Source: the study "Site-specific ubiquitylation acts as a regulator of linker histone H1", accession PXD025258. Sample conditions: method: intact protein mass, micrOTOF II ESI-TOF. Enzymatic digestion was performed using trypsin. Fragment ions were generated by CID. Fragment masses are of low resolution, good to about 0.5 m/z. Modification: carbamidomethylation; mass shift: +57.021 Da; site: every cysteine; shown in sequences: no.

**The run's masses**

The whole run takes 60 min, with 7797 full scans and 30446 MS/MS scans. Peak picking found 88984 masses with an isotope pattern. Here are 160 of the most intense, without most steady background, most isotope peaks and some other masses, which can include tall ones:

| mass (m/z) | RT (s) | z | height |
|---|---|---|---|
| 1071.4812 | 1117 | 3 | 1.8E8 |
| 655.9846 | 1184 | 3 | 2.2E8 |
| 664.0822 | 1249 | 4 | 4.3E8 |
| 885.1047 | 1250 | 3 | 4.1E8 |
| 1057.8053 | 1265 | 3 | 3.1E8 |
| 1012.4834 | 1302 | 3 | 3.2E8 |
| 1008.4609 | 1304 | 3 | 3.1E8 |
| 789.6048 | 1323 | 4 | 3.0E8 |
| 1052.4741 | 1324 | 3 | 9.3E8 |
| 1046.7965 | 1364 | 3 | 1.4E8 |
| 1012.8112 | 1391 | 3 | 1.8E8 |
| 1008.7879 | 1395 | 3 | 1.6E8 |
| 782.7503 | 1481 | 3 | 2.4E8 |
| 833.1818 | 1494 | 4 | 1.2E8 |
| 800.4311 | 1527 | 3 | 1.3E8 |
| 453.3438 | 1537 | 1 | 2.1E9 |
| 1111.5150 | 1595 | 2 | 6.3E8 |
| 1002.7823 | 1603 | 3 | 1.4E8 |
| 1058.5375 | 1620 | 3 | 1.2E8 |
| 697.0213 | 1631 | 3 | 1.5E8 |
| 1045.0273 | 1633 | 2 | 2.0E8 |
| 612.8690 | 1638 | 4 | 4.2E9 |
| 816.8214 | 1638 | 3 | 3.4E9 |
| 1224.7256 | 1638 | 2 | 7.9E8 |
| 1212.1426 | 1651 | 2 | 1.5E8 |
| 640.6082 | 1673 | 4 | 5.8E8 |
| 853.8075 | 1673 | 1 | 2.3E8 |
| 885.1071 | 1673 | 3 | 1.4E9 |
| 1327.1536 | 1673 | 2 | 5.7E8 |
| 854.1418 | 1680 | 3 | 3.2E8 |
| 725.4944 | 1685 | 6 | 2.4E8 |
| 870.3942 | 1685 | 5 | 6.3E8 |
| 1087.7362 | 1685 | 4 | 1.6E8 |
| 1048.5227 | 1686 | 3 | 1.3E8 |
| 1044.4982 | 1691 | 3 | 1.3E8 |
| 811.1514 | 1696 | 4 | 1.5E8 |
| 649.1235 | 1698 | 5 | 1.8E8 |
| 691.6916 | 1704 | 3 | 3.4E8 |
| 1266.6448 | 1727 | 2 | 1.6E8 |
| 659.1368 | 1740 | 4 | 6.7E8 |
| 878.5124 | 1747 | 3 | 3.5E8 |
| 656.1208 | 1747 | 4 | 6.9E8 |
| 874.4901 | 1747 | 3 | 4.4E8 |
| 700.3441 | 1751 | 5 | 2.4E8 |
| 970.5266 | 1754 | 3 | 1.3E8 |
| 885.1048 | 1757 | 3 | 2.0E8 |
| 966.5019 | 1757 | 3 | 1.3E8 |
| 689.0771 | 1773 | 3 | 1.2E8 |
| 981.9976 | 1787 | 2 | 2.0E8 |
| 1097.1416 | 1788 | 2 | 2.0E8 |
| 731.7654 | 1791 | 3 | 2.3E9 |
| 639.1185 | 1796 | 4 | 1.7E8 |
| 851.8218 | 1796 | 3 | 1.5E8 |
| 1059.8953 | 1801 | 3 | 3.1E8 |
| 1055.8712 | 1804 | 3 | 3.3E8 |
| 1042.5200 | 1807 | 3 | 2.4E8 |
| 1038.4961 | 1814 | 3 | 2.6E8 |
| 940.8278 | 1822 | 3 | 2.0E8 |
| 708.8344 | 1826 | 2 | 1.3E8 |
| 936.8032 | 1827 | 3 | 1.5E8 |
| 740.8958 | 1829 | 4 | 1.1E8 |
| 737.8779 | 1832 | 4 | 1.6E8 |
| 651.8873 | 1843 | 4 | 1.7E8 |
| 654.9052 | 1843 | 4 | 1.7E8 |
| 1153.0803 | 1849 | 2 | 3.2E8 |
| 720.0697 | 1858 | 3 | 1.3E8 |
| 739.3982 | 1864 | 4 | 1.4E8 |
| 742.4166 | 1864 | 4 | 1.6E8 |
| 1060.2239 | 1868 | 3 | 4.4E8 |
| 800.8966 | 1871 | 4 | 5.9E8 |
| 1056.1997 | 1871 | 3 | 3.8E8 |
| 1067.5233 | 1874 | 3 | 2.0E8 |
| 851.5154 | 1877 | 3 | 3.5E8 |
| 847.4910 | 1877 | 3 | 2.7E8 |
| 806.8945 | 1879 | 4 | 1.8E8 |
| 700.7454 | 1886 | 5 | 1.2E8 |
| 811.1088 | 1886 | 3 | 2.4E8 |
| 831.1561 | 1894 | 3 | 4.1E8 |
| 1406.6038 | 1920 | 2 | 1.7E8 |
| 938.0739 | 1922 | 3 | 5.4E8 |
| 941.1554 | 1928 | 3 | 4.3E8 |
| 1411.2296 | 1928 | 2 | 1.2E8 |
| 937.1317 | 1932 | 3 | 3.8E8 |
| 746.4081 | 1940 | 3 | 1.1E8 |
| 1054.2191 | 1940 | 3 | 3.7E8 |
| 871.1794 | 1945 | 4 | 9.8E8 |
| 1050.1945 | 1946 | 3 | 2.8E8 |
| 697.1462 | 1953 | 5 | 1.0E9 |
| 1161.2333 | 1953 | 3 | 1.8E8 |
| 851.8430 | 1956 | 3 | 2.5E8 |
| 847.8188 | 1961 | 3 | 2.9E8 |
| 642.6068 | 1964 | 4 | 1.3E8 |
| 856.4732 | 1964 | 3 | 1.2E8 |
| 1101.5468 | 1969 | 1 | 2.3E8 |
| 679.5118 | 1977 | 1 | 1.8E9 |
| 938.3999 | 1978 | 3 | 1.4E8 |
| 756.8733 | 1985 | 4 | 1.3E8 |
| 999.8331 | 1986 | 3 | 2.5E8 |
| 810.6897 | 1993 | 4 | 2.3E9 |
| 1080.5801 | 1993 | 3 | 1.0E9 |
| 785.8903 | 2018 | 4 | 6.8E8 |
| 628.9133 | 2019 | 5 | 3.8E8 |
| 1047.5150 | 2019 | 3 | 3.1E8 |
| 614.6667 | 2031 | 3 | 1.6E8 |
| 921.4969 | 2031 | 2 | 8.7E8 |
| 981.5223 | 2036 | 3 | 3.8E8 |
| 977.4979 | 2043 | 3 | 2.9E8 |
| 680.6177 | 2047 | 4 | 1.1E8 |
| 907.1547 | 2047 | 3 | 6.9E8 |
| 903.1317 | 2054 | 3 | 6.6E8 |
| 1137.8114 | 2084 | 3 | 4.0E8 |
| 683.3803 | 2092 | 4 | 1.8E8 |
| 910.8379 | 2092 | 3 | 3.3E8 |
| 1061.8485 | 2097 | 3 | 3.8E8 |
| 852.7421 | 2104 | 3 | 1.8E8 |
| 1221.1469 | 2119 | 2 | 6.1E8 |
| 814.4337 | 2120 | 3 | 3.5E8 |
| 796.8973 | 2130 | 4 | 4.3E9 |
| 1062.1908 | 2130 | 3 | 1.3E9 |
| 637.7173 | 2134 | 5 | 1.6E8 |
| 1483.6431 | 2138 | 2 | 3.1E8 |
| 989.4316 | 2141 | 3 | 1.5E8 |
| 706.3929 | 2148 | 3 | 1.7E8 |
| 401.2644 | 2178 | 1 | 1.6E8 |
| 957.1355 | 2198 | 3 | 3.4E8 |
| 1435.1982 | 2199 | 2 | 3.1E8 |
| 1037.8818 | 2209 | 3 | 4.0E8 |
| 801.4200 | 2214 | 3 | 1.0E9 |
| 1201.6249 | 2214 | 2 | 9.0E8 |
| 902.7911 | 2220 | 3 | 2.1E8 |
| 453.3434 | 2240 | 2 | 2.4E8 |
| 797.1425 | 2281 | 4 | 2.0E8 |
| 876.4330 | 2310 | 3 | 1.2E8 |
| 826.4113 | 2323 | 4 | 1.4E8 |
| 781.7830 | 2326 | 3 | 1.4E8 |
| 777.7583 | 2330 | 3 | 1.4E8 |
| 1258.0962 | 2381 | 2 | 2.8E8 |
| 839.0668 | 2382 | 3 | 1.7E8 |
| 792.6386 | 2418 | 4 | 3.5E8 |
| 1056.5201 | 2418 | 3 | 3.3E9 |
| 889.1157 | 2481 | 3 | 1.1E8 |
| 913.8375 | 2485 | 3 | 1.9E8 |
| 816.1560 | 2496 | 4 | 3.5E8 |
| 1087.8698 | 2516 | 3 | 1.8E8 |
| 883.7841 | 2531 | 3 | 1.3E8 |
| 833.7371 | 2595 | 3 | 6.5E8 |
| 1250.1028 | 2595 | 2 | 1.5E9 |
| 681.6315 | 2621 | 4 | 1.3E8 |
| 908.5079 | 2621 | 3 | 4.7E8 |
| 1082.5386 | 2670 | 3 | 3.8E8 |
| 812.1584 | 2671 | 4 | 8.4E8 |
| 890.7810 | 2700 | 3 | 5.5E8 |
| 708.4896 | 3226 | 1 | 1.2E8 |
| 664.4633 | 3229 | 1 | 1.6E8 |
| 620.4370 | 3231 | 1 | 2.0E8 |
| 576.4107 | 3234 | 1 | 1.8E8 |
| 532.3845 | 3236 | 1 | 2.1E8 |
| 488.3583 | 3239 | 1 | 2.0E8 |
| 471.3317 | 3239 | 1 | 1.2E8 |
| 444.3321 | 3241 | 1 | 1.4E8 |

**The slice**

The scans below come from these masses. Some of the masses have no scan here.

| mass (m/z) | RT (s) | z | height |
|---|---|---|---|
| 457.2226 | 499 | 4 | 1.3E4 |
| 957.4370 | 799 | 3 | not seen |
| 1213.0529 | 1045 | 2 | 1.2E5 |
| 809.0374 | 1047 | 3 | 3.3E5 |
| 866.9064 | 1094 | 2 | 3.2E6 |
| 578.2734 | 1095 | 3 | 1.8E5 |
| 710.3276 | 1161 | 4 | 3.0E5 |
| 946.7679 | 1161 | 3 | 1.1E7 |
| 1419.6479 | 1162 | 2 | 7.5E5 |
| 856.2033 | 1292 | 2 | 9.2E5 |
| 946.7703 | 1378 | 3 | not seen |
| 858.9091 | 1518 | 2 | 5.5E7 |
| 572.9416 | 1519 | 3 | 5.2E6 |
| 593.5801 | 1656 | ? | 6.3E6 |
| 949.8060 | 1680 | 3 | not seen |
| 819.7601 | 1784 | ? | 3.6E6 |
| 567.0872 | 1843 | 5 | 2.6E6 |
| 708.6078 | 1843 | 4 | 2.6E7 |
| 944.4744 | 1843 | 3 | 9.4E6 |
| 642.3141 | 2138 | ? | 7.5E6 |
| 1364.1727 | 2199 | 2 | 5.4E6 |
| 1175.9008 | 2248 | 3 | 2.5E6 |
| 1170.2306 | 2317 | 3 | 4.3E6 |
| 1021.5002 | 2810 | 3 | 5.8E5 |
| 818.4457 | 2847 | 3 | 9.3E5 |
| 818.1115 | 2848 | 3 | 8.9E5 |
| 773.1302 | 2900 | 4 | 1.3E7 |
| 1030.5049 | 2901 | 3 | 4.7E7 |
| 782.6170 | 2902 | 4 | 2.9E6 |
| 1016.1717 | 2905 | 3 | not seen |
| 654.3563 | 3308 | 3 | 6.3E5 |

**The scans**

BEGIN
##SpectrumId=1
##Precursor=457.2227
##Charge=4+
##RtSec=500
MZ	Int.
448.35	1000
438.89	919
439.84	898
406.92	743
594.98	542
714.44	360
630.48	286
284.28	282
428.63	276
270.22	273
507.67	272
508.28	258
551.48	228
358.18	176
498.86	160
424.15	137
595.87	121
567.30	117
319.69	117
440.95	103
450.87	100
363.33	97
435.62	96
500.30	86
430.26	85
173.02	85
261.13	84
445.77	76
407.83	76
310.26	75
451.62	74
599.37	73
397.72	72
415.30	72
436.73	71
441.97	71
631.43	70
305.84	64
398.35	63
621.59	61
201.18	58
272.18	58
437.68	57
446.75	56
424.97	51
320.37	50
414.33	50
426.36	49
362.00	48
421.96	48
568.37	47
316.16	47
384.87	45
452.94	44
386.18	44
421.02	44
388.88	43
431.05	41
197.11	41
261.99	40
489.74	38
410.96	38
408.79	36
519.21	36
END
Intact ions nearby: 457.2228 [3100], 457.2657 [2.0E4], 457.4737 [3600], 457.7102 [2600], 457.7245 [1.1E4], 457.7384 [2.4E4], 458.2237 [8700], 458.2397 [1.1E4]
Interpreted peaks: 594.98: y10^2, 630.48: y11^2 +A, 430.26: b4, 567.30: b5 +H, 284.28: b5^2, 319.69: b6^2 +A, 363.33: b7^2 +S, 406.92: b8^2 +S, 498.86: b10-H2O^2 or y8-H2O^2, 507.67: b10^2 or y8^2, 551.48: y9^2 or b15^3, 568.37: b5 iso1
Match: DRASHASSSDWTPRPR (almost certain, 99%)

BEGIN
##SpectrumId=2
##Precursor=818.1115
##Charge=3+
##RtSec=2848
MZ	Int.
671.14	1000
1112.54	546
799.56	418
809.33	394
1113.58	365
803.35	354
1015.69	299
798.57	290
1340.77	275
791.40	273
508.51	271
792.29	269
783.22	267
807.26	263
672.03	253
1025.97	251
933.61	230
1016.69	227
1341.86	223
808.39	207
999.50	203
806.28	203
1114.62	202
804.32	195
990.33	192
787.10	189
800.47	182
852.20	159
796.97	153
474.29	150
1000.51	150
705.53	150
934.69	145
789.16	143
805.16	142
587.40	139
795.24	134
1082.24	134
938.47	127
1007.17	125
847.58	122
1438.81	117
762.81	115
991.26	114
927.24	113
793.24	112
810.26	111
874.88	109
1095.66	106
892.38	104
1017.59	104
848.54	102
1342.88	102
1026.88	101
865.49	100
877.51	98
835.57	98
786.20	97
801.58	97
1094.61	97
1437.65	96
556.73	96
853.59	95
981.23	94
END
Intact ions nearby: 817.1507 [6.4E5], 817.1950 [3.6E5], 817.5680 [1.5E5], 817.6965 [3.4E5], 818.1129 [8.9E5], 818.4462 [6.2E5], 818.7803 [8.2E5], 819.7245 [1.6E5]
Interpreted peaks: 474.29: y4, 587.40: y5 +L, 847.58: y7 +FL, 1015.69: y9 +PA, 508.51: y9^2, 1340.77: y12 +PVE, 671.14: y12^2, 874.88: y15^2 +M(ox)FI, 705.53: b6, 999.50: b8 +M(ox)F, 1112.54: b9 +I, 1437.65: b12 +PVE, 803.35: b14^2 +PA, 933.61: b16^2 +FL, 990.33: b17^2 +L, 1082.24: b19^2 +AL, 1094.61: b9-H2O, 1000.51: b8 iso1, 1016.69: y9 iso1, 1113.58: b9 iso1, 1341.86: y12 iso1
Match: TLDYVLM(ox)FIPVEPAFLLALDR (highly likely, 90%)

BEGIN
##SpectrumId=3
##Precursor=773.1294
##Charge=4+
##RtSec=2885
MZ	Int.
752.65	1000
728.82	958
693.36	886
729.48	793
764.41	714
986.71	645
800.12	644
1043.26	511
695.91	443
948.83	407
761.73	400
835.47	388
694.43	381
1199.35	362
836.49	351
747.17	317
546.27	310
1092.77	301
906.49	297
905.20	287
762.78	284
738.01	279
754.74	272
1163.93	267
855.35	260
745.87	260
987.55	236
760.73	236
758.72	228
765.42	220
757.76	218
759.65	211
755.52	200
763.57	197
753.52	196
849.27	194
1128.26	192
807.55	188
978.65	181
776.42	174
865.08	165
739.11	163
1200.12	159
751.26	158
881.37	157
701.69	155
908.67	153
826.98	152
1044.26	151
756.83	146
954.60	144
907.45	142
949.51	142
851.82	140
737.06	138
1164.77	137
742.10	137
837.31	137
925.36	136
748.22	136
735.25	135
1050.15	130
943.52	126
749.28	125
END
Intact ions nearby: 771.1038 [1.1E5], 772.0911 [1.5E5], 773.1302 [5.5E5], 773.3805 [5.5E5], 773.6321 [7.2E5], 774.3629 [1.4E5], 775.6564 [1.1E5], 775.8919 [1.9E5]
Interpreted peaks: 546.27: y5, 693.36: y6 +F, 764.41: y7 +A, 835.47: y8 +A, 906.49: y9 +A, 986.71: b17^2, 1043.26: b18^2 +L, 1092.77: b19^2 +V, 1128.26: b20^2 +A, 1199.35: b22^2 +AA, 694.43: y6 iso1, 765.42: y7 iso1, 907.45: y9 iso1
Match: VEIDPSLLEDDKEMLEDLVAAAFNDAAR (highly likely, 90%)

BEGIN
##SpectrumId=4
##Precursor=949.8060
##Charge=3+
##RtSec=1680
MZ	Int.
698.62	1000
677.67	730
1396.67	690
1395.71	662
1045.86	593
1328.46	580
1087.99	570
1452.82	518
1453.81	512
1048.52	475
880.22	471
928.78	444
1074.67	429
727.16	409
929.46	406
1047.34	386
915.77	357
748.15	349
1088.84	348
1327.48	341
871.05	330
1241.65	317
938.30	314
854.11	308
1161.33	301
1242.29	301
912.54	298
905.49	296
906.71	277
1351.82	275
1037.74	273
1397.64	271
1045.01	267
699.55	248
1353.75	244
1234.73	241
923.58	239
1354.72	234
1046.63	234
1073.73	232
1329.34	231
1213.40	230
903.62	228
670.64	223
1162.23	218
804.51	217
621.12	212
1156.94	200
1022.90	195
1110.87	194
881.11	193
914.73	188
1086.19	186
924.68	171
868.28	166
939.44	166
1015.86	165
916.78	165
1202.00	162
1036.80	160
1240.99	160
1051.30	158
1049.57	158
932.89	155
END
Interpreted peaks: 1395.71: y11, 748.15: y12^2 +V, 1353.75: b12, 677.67: b12^2, 1452.82: b13 +V, 727.16: b13^2, 1213.40: b21^2, 1354.72: b12 iso1, 1396.67: y11 iso1, 1453.81: b13 iso1
Match: IPGIHHILEVEDVPFTDM(ox)HDIFEK (about even, 60%)

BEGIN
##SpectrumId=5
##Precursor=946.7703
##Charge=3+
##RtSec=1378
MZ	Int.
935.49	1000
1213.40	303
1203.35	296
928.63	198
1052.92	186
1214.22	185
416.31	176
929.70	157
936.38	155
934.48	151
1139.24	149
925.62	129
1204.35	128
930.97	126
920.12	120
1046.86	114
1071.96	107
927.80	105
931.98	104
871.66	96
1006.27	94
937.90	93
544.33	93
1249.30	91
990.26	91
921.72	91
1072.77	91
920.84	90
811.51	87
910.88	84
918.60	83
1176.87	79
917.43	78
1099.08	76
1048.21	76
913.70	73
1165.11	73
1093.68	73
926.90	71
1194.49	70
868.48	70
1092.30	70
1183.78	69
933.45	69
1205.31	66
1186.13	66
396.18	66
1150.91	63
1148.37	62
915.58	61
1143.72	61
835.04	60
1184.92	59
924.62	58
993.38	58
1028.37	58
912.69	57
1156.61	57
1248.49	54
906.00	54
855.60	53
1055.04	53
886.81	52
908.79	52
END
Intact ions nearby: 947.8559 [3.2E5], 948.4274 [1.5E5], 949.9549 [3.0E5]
Interpreted peaks: 416.31: y4, 544.33: y5 +Q, 811.51: y8 +PGL, 868.48: y9 +G, 927.80: y20^2, 1213.40: y26^2, 1248.49: y27^2 +A, 871.66: b20^2, 918.60: y20-H2O^2, 396.18: b5-H2O, 920.12: b21-H2O^2, 1139.24: b26-H2O^2
Match: EAAAAGGEQEAQATAAAGEGDNGPGLQGPSR (more likely than not, 75%)

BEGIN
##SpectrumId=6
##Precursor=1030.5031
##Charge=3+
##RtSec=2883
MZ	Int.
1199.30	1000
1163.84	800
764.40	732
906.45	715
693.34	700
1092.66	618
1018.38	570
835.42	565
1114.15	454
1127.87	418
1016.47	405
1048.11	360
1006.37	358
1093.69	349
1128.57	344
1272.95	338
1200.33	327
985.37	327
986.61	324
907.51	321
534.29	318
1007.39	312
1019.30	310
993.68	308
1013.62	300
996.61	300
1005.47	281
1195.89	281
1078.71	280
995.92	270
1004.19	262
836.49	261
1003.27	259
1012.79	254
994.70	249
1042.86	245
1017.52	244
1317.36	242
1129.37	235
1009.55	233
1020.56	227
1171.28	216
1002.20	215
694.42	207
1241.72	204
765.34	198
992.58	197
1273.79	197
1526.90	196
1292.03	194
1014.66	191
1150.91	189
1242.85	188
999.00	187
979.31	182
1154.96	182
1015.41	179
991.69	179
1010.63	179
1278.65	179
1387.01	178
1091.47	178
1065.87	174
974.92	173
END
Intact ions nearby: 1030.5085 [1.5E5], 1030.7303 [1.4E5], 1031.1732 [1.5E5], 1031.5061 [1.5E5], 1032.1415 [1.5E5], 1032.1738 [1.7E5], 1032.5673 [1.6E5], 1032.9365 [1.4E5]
Same neutral mass as scan 3, in a different charge state and at about the same time. Recurring here: that scan's b18^2, b19^2, b20^2, b22^2, y6, y7, y8 and y9.
Interpreted peaks: 693.34: y6, 764.40: y7 +A, 835.42: y8 +A, 906.45: y9 +A, 1005.47: y10 +V, 1317.36: y24^2, 996.61: b9, 1042.86: b18^2, 1092.66: b19^2 +V, 1127.87: b20^2 +A, 1163.84: b21^2 +A, 1199.30: b22^2 +A, 1272.95: b23^2 +F, 694.42: y6 iso1, 765.34: y7 iso1, 836.49: y8 iso1, 907.51: y9 iso1
Match: VEIDPSLLEDDKEMLEDLVAAAFNDAAR (highly likely, 90%)

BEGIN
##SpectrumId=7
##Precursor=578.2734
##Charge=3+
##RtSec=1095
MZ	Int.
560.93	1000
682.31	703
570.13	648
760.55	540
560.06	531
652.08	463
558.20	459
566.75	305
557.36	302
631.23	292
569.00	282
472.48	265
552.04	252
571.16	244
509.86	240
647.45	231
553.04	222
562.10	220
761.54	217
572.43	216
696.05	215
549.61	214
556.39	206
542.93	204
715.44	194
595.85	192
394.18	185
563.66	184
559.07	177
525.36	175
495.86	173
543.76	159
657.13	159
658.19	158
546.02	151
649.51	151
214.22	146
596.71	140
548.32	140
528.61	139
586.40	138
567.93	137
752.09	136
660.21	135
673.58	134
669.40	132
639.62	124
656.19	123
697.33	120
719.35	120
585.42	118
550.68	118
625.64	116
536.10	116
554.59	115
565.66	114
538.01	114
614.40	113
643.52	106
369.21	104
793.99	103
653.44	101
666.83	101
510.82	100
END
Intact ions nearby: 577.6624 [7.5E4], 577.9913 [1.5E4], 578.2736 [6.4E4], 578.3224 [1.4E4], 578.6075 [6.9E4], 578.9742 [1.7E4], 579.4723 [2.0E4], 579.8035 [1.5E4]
Interpreted peaks: 472.48: y4, 586.40: y5 +N, 715.44: y6 +E, 495.86: y8^2 +QM(ox), 560.06: y9^2 +E, 595.85: y10^2 +A, 652.08: y11^2 +I, 696.05: y12^2 +S, 760.55: y13^2 +E, 214.22: b2 +NV, 614.40: b6, 509.86: b9^2 +EQM(ox), 793.99: b14^2, 525.36: b5-H2O
Match: NVESIAEQM(ox)ENPDLK (almost certain, 99%)

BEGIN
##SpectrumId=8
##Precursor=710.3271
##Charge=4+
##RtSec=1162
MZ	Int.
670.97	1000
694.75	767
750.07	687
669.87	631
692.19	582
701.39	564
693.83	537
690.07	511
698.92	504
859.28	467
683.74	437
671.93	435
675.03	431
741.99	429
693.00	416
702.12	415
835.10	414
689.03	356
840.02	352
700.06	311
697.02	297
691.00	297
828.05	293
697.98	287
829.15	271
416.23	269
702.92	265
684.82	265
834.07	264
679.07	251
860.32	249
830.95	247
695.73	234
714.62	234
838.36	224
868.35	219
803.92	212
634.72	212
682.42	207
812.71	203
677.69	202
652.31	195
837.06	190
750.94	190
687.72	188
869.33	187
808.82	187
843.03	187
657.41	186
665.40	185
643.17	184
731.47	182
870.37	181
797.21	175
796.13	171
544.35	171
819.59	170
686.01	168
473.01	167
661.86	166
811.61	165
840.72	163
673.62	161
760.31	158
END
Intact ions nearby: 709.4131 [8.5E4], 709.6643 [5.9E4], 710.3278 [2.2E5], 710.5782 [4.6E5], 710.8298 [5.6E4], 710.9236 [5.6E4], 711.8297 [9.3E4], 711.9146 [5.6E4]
Interpreted peaks: 416.23: y4, 544.35: y5 +Q, 811.61: y8 +PGL, 868.35: y9 +G, 741.99: y16^2, 828.05: y18^2 +TA, 679.07: b15^2, 750.07: b17^2 +AA, 843.03: b19^2 +GE, 657.41: y6 or b8, 714.62: b16^2 or y7
Match: EAAAAGGEQEAQATAAAGEGDNGPGLQGPSR (highly likely, 90%)

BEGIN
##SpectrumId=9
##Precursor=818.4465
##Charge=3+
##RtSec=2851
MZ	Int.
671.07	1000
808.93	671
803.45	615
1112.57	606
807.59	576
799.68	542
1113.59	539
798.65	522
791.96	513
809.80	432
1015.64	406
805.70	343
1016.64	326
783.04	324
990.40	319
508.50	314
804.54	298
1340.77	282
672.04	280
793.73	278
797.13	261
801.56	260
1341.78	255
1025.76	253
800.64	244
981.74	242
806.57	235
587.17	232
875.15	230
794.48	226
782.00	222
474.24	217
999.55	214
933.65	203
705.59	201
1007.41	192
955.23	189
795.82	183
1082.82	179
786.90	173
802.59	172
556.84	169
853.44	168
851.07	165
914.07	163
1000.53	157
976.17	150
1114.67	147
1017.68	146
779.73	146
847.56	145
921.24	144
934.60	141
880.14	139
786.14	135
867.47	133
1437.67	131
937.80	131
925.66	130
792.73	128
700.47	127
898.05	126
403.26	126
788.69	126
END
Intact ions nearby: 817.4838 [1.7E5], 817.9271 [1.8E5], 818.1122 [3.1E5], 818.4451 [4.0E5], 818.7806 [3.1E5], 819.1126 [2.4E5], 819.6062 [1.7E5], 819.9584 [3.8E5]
Interpreted peaks: 403.26: y3 +LDR, 474.24: y4 +A, 587.17: y5 +L, 700.47: y6 +L, 847.56: y7 +F, 1015.64: y9 +PA, 508.50: y9^2, 1340.77: y12 +PVE, 671.07: y12^2, 705.59: b6, 999.55: b8 +M(ox)F, 1112.57: b9 +I, 1437.67: b12 +PVE, 803.45: b14^2 +PA, 933.65: b16^2 +FL, 990.40: b17^2 +L, 1025.76: b18^2 +A, 794.48: b14-H2O^2, 1000.53: b8 iso1, 1016.64: y9 iso1, 1113.59: b9 iso1, 1341.78: y12 iso1
Match: TLDYVLM(ox)FIPVEPAFLLALDR as its M+1 isotope (almost certain, 99%)

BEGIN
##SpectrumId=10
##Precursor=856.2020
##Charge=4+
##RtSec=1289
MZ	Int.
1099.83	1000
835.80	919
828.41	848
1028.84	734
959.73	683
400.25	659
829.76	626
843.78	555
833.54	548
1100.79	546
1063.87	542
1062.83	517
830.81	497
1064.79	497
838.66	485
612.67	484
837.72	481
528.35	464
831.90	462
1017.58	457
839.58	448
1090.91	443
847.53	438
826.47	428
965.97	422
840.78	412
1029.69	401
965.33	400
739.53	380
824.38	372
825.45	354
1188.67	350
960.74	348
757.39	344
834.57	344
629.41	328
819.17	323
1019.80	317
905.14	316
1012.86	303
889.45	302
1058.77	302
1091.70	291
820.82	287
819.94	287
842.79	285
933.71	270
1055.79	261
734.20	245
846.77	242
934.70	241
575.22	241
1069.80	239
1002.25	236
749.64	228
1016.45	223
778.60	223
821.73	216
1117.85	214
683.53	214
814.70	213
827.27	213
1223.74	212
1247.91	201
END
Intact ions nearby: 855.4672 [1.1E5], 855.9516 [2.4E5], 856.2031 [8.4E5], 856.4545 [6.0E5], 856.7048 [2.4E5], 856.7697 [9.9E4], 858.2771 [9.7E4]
Interpreted peaks: 400.25: y3 +PQR, 528.35: y4 +Q, 629.41: y5 +T, 757.39: y6 +Q, 828.41: y7 +A, 1223.74: y11, 683.53: y13^2 +AA, 833.54: y16^2 +SNV, 933.71: y18^2 +VT, 959.73: b9, 1188.67: b11 +QT, 778.60: b15^2, 1028.84: b20^2, 1099.83: b22^2 +AA, 1247.91: b25^2 +PAQ, 1055.79: y9 or b21-NH3^2, 960.74: b9 iso1
Match: FEVGTKPVTQTPQAAVTSNVAAPAQVAQTQPQR as its M+1 isotope (more likely than not, 80%)

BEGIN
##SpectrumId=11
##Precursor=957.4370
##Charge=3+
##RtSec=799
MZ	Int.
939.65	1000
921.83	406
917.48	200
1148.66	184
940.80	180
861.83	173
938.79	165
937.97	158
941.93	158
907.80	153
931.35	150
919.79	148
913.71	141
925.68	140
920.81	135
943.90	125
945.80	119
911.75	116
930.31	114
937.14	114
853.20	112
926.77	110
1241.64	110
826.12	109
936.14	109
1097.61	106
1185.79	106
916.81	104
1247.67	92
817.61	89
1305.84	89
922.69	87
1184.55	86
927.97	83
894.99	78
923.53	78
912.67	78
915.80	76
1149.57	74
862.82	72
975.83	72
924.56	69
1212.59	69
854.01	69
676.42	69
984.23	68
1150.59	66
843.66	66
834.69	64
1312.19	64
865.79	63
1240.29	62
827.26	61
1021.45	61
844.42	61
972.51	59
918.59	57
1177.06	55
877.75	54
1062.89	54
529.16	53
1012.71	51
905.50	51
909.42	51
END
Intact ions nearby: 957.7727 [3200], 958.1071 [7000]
Interpreted peaks: 676.42: y6, 905.50: y9 +ASA, 1184.55: y23^2, 1305.84: y25^2 +EI, 861.83: b15^2, 1247.67: b24^2, 817.61: b14-H2O^2, 853.20: y17^2 or b15-H2O^2, 1148.66: y12 or b10-H2O
Match: LM(ox)EIAQQQHAQQQTAGADASANNAKDD (more likely than not, 70%)

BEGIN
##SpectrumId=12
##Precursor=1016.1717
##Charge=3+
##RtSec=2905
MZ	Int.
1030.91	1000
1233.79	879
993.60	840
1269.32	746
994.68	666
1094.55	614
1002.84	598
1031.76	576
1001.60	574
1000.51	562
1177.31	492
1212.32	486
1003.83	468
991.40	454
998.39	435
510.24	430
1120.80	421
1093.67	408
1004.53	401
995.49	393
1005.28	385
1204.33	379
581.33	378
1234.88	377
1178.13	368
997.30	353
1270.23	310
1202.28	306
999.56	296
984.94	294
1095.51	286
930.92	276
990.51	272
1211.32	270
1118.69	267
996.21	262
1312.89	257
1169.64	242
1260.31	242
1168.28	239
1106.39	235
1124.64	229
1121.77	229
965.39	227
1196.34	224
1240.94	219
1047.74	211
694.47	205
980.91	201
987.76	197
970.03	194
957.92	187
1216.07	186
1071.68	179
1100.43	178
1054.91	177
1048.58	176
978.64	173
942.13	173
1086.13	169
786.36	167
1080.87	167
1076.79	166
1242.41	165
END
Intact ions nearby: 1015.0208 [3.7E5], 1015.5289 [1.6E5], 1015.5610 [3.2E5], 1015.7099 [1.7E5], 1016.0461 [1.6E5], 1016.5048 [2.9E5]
Interpreted peaks: 510.24: y4, 581.33: y5 +A, 694.47: y6 +L, 1124.64: y10, 1118.69: y20^2, 1204.33: y22^2 +GN, 990.51: b19^2, 1054.91: b20^2 +E, 1120.80: b21^2 +M, 1177.31: b22^2 +L, 1233.79: b23^2 +L, 1269.32: b24^2 +A, 1312.89: b25^2 +S, 1168.28: b22-H2O^2
Match: GEIINIGNPENEASIEELGEMLLASFEK (highly likely, 90%)

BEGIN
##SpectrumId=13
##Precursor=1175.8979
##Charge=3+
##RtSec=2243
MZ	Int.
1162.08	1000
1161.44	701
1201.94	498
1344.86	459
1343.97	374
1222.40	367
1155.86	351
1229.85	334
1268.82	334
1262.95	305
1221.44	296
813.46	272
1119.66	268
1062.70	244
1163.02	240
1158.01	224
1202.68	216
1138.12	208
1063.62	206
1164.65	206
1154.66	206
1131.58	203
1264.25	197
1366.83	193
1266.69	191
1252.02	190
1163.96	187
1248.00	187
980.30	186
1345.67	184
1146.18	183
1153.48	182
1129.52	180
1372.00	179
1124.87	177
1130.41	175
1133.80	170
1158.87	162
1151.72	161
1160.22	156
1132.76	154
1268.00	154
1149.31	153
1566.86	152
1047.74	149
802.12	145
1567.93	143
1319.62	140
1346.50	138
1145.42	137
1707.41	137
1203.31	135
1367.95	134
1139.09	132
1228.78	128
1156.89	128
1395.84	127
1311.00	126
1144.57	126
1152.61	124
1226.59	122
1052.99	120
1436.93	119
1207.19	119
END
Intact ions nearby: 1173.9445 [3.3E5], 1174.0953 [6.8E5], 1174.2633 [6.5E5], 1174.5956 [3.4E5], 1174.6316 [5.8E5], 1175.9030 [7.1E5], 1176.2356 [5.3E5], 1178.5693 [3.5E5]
Interpreted peaks: 1162.08: y10, 1262.95: y11 +T, 1311.00: b23^2, 1395.84: b12-H2O, 1163.02: y10 iso1
Match: VM(ox)LAGIDTLWHCSSFTSPWGTQQAFDLANVR as its M+1 isotope (less likely, 25%) / VGDFGFSTVSKKGEM(ox)LNTFCGSPPYAAPELFR (less likely, 5%)
Another sequence also explains some of the peaks.

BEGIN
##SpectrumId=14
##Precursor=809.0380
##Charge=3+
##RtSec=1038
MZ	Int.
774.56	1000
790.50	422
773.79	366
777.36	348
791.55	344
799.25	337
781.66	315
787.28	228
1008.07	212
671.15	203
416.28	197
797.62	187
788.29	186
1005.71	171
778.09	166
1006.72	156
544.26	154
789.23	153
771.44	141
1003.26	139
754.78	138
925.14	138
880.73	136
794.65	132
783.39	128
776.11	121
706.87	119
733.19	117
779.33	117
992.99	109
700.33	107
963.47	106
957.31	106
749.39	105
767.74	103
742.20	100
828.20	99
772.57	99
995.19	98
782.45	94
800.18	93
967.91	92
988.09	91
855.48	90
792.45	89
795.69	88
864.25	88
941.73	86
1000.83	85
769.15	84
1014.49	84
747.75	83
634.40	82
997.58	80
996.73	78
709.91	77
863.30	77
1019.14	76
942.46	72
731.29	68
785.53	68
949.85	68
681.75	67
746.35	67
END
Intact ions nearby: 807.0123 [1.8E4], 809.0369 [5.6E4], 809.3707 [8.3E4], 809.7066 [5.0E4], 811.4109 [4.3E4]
Against scan 8, this peptide measures about 413.19 Da lighter. Shared peaks include scan 8's y4, y5, y16^2 and y18^2.
Interpreted peaks: 416.28: y4, 544.26: y5 +Q, 671.15: y14^2, 742.20: y16^2 +AA, 777.36: y17^2 +A, 828.20: y18^2 +T, 863.30: y19^2 +A, 700.33: b7, 771.44: b8 +A, 1014.49: b11 +TAA, 941.73: b21^2, 1005.71: b22^2 +Q, 997.58: b11-NH3, 799.25: b18-H2O^2
Match: GGEQEAQATAAAGEGDNGPGLQGPSR (highly likely, 90%)

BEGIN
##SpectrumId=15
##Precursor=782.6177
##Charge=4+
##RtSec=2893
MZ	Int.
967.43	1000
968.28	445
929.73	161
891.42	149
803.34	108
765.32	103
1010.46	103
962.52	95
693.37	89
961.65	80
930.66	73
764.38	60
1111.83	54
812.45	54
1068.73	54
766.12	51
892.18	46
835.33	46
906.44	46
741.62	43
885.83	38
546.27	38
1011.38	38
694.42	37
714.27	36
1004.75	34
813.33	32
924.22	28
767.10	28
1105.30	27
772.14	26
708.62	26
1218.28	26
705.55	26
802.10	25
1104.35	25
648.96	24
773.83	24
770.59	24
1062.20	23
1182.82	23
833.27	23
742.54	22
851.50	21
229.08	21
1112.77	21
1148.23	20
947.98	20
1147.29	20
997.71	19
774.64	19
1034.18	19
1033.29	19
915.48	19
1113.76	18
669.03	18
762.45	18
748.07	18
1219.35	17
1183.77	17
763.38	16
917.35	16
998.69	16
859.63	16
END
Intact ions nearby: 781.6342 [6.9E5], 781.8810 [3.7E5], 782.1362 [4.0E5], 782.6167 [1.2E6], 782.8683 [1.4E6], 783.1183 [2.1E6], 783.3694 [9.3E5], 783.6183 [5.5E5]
Interpreted peaks: none
Match: unidentified

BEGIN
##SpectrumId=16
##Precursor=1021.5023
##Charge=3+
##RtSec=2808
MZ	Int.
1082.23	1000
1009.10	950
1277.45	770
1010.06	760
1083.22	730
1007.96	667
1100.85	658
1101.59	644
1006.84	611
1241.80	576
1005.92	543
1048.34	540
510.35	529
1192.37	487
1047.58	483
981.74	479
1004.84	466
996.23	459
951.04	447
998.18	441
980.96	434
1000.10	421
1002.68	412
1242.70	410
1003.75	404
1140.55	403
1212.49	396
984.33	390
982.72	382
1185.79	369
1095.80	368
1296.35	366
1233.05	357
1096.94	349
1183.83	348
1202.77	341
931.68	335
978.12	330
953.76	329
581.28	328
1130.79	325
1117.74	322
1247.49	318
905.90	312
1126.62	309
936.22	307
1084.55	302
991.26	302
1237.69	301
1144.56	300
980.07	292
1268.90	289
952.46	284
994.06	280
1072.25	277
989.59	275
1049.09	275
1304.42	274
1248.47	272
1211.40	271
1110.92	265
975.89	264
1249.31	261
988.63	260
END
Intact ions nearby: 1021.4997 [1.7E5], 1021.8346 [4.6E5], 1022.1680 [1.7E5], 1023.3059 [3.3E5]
Compared with scan 12, the neutral mass is about 15.99 Da heavier. The peaks in common include that scan's y4 and y5. Shifted by that mass, divided by the ion's charge: scan 12's b23^2 to 1241.80, b24^2 to 1277.45, y10 to 1140.55, y20^2 to 1126.62, y22^2 to 1212.49.
Interpreted peaks: 510.35: y4, 581.28: y5 +A, 1140.55: y10, 1126.62: y20^2, 1183.83: y21^2 +N, 1212.49: y22^2 +G, 1268.90: y23^2 +I, 905.90: b17^2, 1241.80: b23^2, 1277.45: b24^2 +A
Match: GEIINIGNPENEASIEELGEM(ox)LLASFEK (highly likely, 85%)

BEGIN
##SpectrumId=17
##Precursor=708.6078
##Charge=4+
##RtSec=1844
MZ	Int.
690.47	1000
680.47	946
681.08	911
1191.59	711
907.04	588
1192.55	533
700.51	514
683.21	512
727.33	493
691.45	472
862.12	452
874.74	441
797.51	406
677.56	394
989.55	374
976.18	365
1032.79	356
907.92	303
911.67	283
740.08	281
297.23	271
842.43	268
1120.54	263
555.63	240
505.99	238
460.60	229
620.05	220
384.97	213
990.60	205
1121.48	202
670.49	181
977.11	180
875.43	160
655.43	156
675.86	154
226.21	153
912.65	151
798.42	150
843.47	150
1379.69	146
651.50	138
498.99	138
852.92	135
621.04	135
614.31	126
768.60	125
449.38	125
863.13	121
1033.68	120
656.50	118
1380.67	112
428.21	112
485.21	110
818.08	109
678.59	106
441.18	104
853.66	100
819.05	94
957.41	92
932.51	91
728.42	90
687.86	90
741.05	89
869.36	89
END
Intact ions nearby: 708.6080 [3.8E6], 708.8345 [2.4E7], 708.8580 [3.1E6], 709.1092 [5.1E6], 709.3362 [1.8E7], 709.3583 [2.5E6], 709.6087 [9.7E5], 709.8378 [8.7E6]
Interpreted peaks: 651.50: y5, 1379.69: y11, 690.47: y11^2, 740.08: y12^2 +V, 797.51: y13^2 +D, 862.12: y14^2 +E, 911.67: y15^2 +V, 976.18: y16^2 +E, 1032.79: y17^2 +L, 818.08: y20^3 +HHI, 874.74: y22^3 +GI, 907.04: y23^3 +P, 655.43: b6, 768.60: b7 +I, 384.97: b7^2, 441.18: b8^2 +L, 505.99: b9^2 +E, 555.63: b10^2 +V, 620.05: b11^2 +E, 677.56: b12^2 +D, 727.33: b13^2 +V, 485.21: b13^3, 957.41: b17^2, 852.92: b22^3 or y14-H2O^2, 1380.67: y11 iso1
Match: IPGIHHILEVEDVPFTDMHDIFEK (almost certain, 99%)

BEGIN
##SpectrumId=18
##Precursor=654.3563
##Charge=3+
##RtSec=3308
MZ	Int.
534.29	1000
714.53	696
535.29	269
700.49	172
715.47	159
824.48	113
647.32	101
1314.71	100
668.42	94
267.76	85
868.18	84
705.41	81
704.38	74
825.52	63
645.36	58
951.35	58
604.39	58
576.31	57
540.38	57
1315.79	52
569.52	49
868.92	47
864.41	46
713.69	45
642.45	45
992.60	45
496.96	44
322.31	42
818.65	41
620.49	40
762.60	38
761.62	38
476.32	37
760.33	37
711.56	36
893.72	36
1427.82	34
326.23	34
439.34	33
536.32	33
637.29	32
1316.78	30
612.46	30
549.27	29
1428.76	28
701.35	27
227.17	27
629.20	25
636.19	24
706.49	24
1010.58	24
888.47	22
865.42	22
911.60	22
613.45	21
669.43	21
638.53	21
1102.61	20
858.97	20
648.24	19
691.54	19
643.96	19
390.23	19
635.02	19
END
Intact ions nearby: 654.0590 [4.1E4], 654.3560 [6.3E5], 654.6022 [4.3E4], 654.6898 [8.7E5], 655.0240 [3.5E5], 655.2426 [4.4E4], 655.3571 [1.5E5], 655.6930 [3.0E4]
Interpreted peaks: 322.31: y2 +FR, 534.29: y4 +PD, 267.76: y4^2, 647.32: y5 +I, 704.38: y6 +G, 864.41: y7 +C, 951.35: y8 +S, 476.32: y8^2, 711.56: y14^2, 818.65: y16^2 +LT, 868.18: y17^2 +V, 227.17: b2 +II, 326.23: b3 +V, 439.34: b4 +L, 540.38: b5 +T, 668.42: b7 +GA, 824.48: b9 +GV, 911.60: b10 +S, 1010.58: b11 +V, 549.27: b12^2 +S, 1314.71: b14 +CG, 1427.82: b15 +I, 714.53: b15^2, 992.60: b11-H2O, 496.96: b11-H2O^2, 705.41: b15-H2O^2, 535.29: y4 iso1, 648.24: y5 iso1, 669.43: b7 iso1, 825.52: b9 iso1, 865.42: y7 iso1, 1315.79: b14 iso1, 1428.76: b15 iso1
Match: IIVLTGAGVSVSCGIPDFR (almost certain, 99%)

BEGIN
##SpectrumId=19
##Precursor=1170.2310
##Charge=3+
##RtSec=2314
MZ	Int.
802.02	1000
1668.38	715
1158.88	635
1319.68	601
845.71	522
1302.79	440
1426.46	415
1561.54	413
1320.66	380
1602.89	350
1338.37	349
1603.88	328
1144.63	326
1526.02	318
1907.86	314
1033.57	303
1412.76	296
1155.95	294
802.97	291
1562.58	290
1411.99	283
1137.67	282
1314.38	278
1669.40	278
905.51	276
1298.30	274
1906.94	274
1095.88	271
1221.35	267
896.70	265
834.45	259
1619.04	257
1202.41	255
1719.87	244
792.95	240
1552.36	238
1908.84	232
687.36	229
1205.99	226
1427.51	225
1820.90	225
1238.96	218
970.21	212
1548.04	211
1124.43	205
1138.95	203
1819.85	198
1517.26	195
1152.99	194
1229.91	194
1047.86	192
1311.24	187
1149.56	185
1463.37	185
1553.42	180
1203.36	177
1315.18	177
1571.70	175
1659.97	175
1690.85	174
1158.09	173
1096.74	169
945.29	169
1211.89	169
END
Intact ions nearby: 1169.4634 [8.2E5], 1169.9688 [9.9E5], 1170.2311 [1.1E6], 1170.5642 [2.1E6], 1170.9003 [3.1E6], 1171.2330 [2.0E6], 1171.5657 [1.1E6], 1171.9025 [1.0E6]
Interpreted peaks: 687.36: y6, 834.45: y7 +F, 905.51: y8 +A, 1033.57: y9 +Q, 1319.68: y12 +GTQ, 1602.89: y14 +PW, 802.02: y14^2, 845.71: y15^2 +S, 1298.30: y22^2, 1548.04: y27^2, 1571.70: b14, 1819.85: b16 +FT, 1906.94: b17 +S, 1095.88: b19^2 +PW, 1124.43: b20^2 +G, 1238.96: b22^2 +TQ, 1302.79: b23^2 +Q, 1338.37: b24^2 +A, 1411.99: b25^2 +F, 1526.02: b27^2 +DL, 1561.54: b28^2 +A, 1144.63: y10-NH3, 1552.36: b28-H2O^2, 1320.66: y12 iso1, 1603.88: y14 iso1, 1820.90: b16 iso1, 1907.86: b17 iso1
Match: VMLAGIDTLWHCSSFTSPWGTQQAFDLANVR (highly likely, 90%)

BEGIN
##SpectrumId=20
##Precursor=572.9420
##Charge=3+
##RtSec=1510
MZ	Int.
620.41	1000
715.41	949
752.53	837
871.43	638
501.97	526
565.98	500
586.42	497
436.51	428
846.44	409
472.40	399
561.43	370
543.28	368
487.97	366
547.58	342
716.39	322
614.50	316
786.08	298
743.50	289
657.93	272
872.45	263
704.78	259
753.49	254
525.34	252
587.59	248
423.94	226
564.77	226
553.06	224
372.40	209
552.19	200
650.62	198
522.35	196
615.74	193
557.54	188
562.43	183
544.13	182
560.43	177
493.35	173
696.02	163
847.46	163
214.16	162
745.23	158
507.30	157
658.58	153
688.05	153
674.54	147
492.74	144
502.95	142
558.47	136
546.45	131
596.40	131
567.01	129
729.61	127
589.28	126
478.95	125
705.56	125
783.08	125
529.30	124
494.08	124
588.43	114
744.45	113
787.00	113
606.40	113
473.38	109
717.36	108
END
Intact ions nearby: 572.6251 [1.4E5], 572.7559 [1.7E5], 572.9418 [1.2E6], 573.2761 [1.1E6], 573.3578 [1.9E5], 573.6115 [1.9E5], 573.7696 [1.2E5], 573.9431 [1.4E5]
Against scan 7, this peptide measures about 15.99 Da lighter. Recurring here: scan 7's b2, y4, y5 and y6. Moved by the same mass, divided by the ion's charge: scan 7's b9^2 to 501.97, b14^2 to 786.08, y8^2 to 487.97, y12^2 to 688.05, y13^2 to 752.53.
Interpreted peaks: 472.40: y4, 586.42: y5 +N, 715.41: y6 +E, 846.44: y7 +M, 423.94: y7^2, 487.97: y8^2 +Q, 688.05: y12^2, 752.53: y13^2 +E, 214.16: b2 +NV, 543.28: b5 +ESI, 743.50: b7 +AE, 372.40: b7^2, 871.43: b8 +Q, 436.51: b8^2, 501.97: b9^2 +M, 729.61: b13^2, 786.08: b14^2 +L, 525.34: b5-H2O, 596.40: b6-H2O, 614.50: b6 or b11-H2O^2, 473.38: y4 iso1, 587.59: y5 iso1, 716.39: y6 iso1, 744.45: b7 iso1, 847.46: y7 iso1, 872.45: b8 iso1
Match: NVESIAEQMENPDLK (almost certain, 99%)

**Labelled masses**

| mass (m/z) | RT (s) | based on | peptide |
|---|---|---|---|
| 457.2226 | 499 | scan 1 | DRASHASSSDWTPRPR |
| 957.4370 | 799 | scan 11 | LM(ox)EIAQQQHAQQQTAGADASANNAKDD (uncertain) |
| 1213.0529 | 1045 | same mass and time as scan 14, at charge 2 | GGEQEAQATAAAGEGDNGPGLQGPSR |
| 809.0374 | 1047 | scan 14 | GGEQEAQATAAAGEGDNGPGLQGPSR |
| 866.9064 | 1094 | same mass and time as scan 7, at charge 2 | NVESIAEQM(ox)ENPDLK |
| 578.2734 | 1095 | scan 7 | NVESIAEQM(ox)ENPDLK |
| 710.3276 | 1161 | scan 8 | EAAAAGGEQEAQATAAAGEGDNGPGLQGPSR |
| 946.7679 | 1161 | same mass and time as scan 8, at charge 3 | EAAAAGGEQEAQATAAAGEGDNGPGLQGPSR |
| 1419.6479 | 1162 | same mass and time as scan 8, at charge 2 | EAAAAGGEQEAQATAAAGEGDNGPGLQGPSR |
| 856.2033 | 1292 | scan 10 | FEVGTKPVTQTPQAAVTSNVAAPAQVAQTQPQR as its M+1 isotope (uncertain) |
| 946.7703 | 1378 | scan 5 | EAAAAGGEQEAQATAAAGEGDNGPGLQGPSR (uncertain) |
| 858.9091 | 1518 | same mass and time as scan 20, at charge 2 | NVESIAEQMENPDLK |
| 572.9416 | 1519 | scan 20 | NVESIAEQMENPDLK |
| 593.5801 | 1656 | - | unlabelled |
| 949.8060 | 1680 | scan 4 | IPGIHHILEVEDVPFTDM(ox)HDIFEK (uncertain) |
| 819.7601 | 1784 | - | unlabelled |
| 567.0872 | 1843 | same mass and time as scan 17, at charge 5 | IPGIHHILEVEDVPFTDMHDIFEK |
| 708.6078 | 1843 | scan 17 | IPGIHHILEVEDVPFTDMHDIFEK |
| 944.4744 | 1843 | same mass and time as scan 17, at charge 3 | IPGIHHILEVEDVPFTDMHDIFEK |
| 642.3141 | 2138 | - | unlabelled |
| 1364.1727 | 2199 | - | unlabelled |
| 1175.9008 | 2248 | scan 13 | VM(ox)LAGIDTLWHCSSFTSPWGTQQAFDLANVR as its M+1 isotope (only a guess) |
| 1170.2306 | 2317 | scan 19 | VMLAGIDTLWHCSSFTSPWGTQQAFDLANVR |
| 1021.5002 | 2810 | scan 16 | GEIINIGNPENEASIEELGEM(ox)LLASFEK |
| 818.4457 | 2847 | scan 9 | TLDYVLM(ox)FIPVEPAFLLALDR as its M+1 isotope |
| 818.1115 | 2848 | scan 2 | TLDYVLM(ox)FIPVEPAFLLALDR |
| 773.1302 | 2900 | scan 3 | VEIDPSLLEDDKEMLEDLVAAAFNDAAR |
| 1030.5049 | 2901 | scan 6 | VEIDPSLLEDDKEMLEDLVAAAFNDAAR |
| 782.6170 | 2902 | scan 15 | unlabelled |
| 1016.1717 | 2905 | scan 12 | GEIINIGNPENEASIEELGEMLLASFEK |
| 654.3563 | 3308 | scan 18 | IIVLTGAGVSVSCGIPDFR |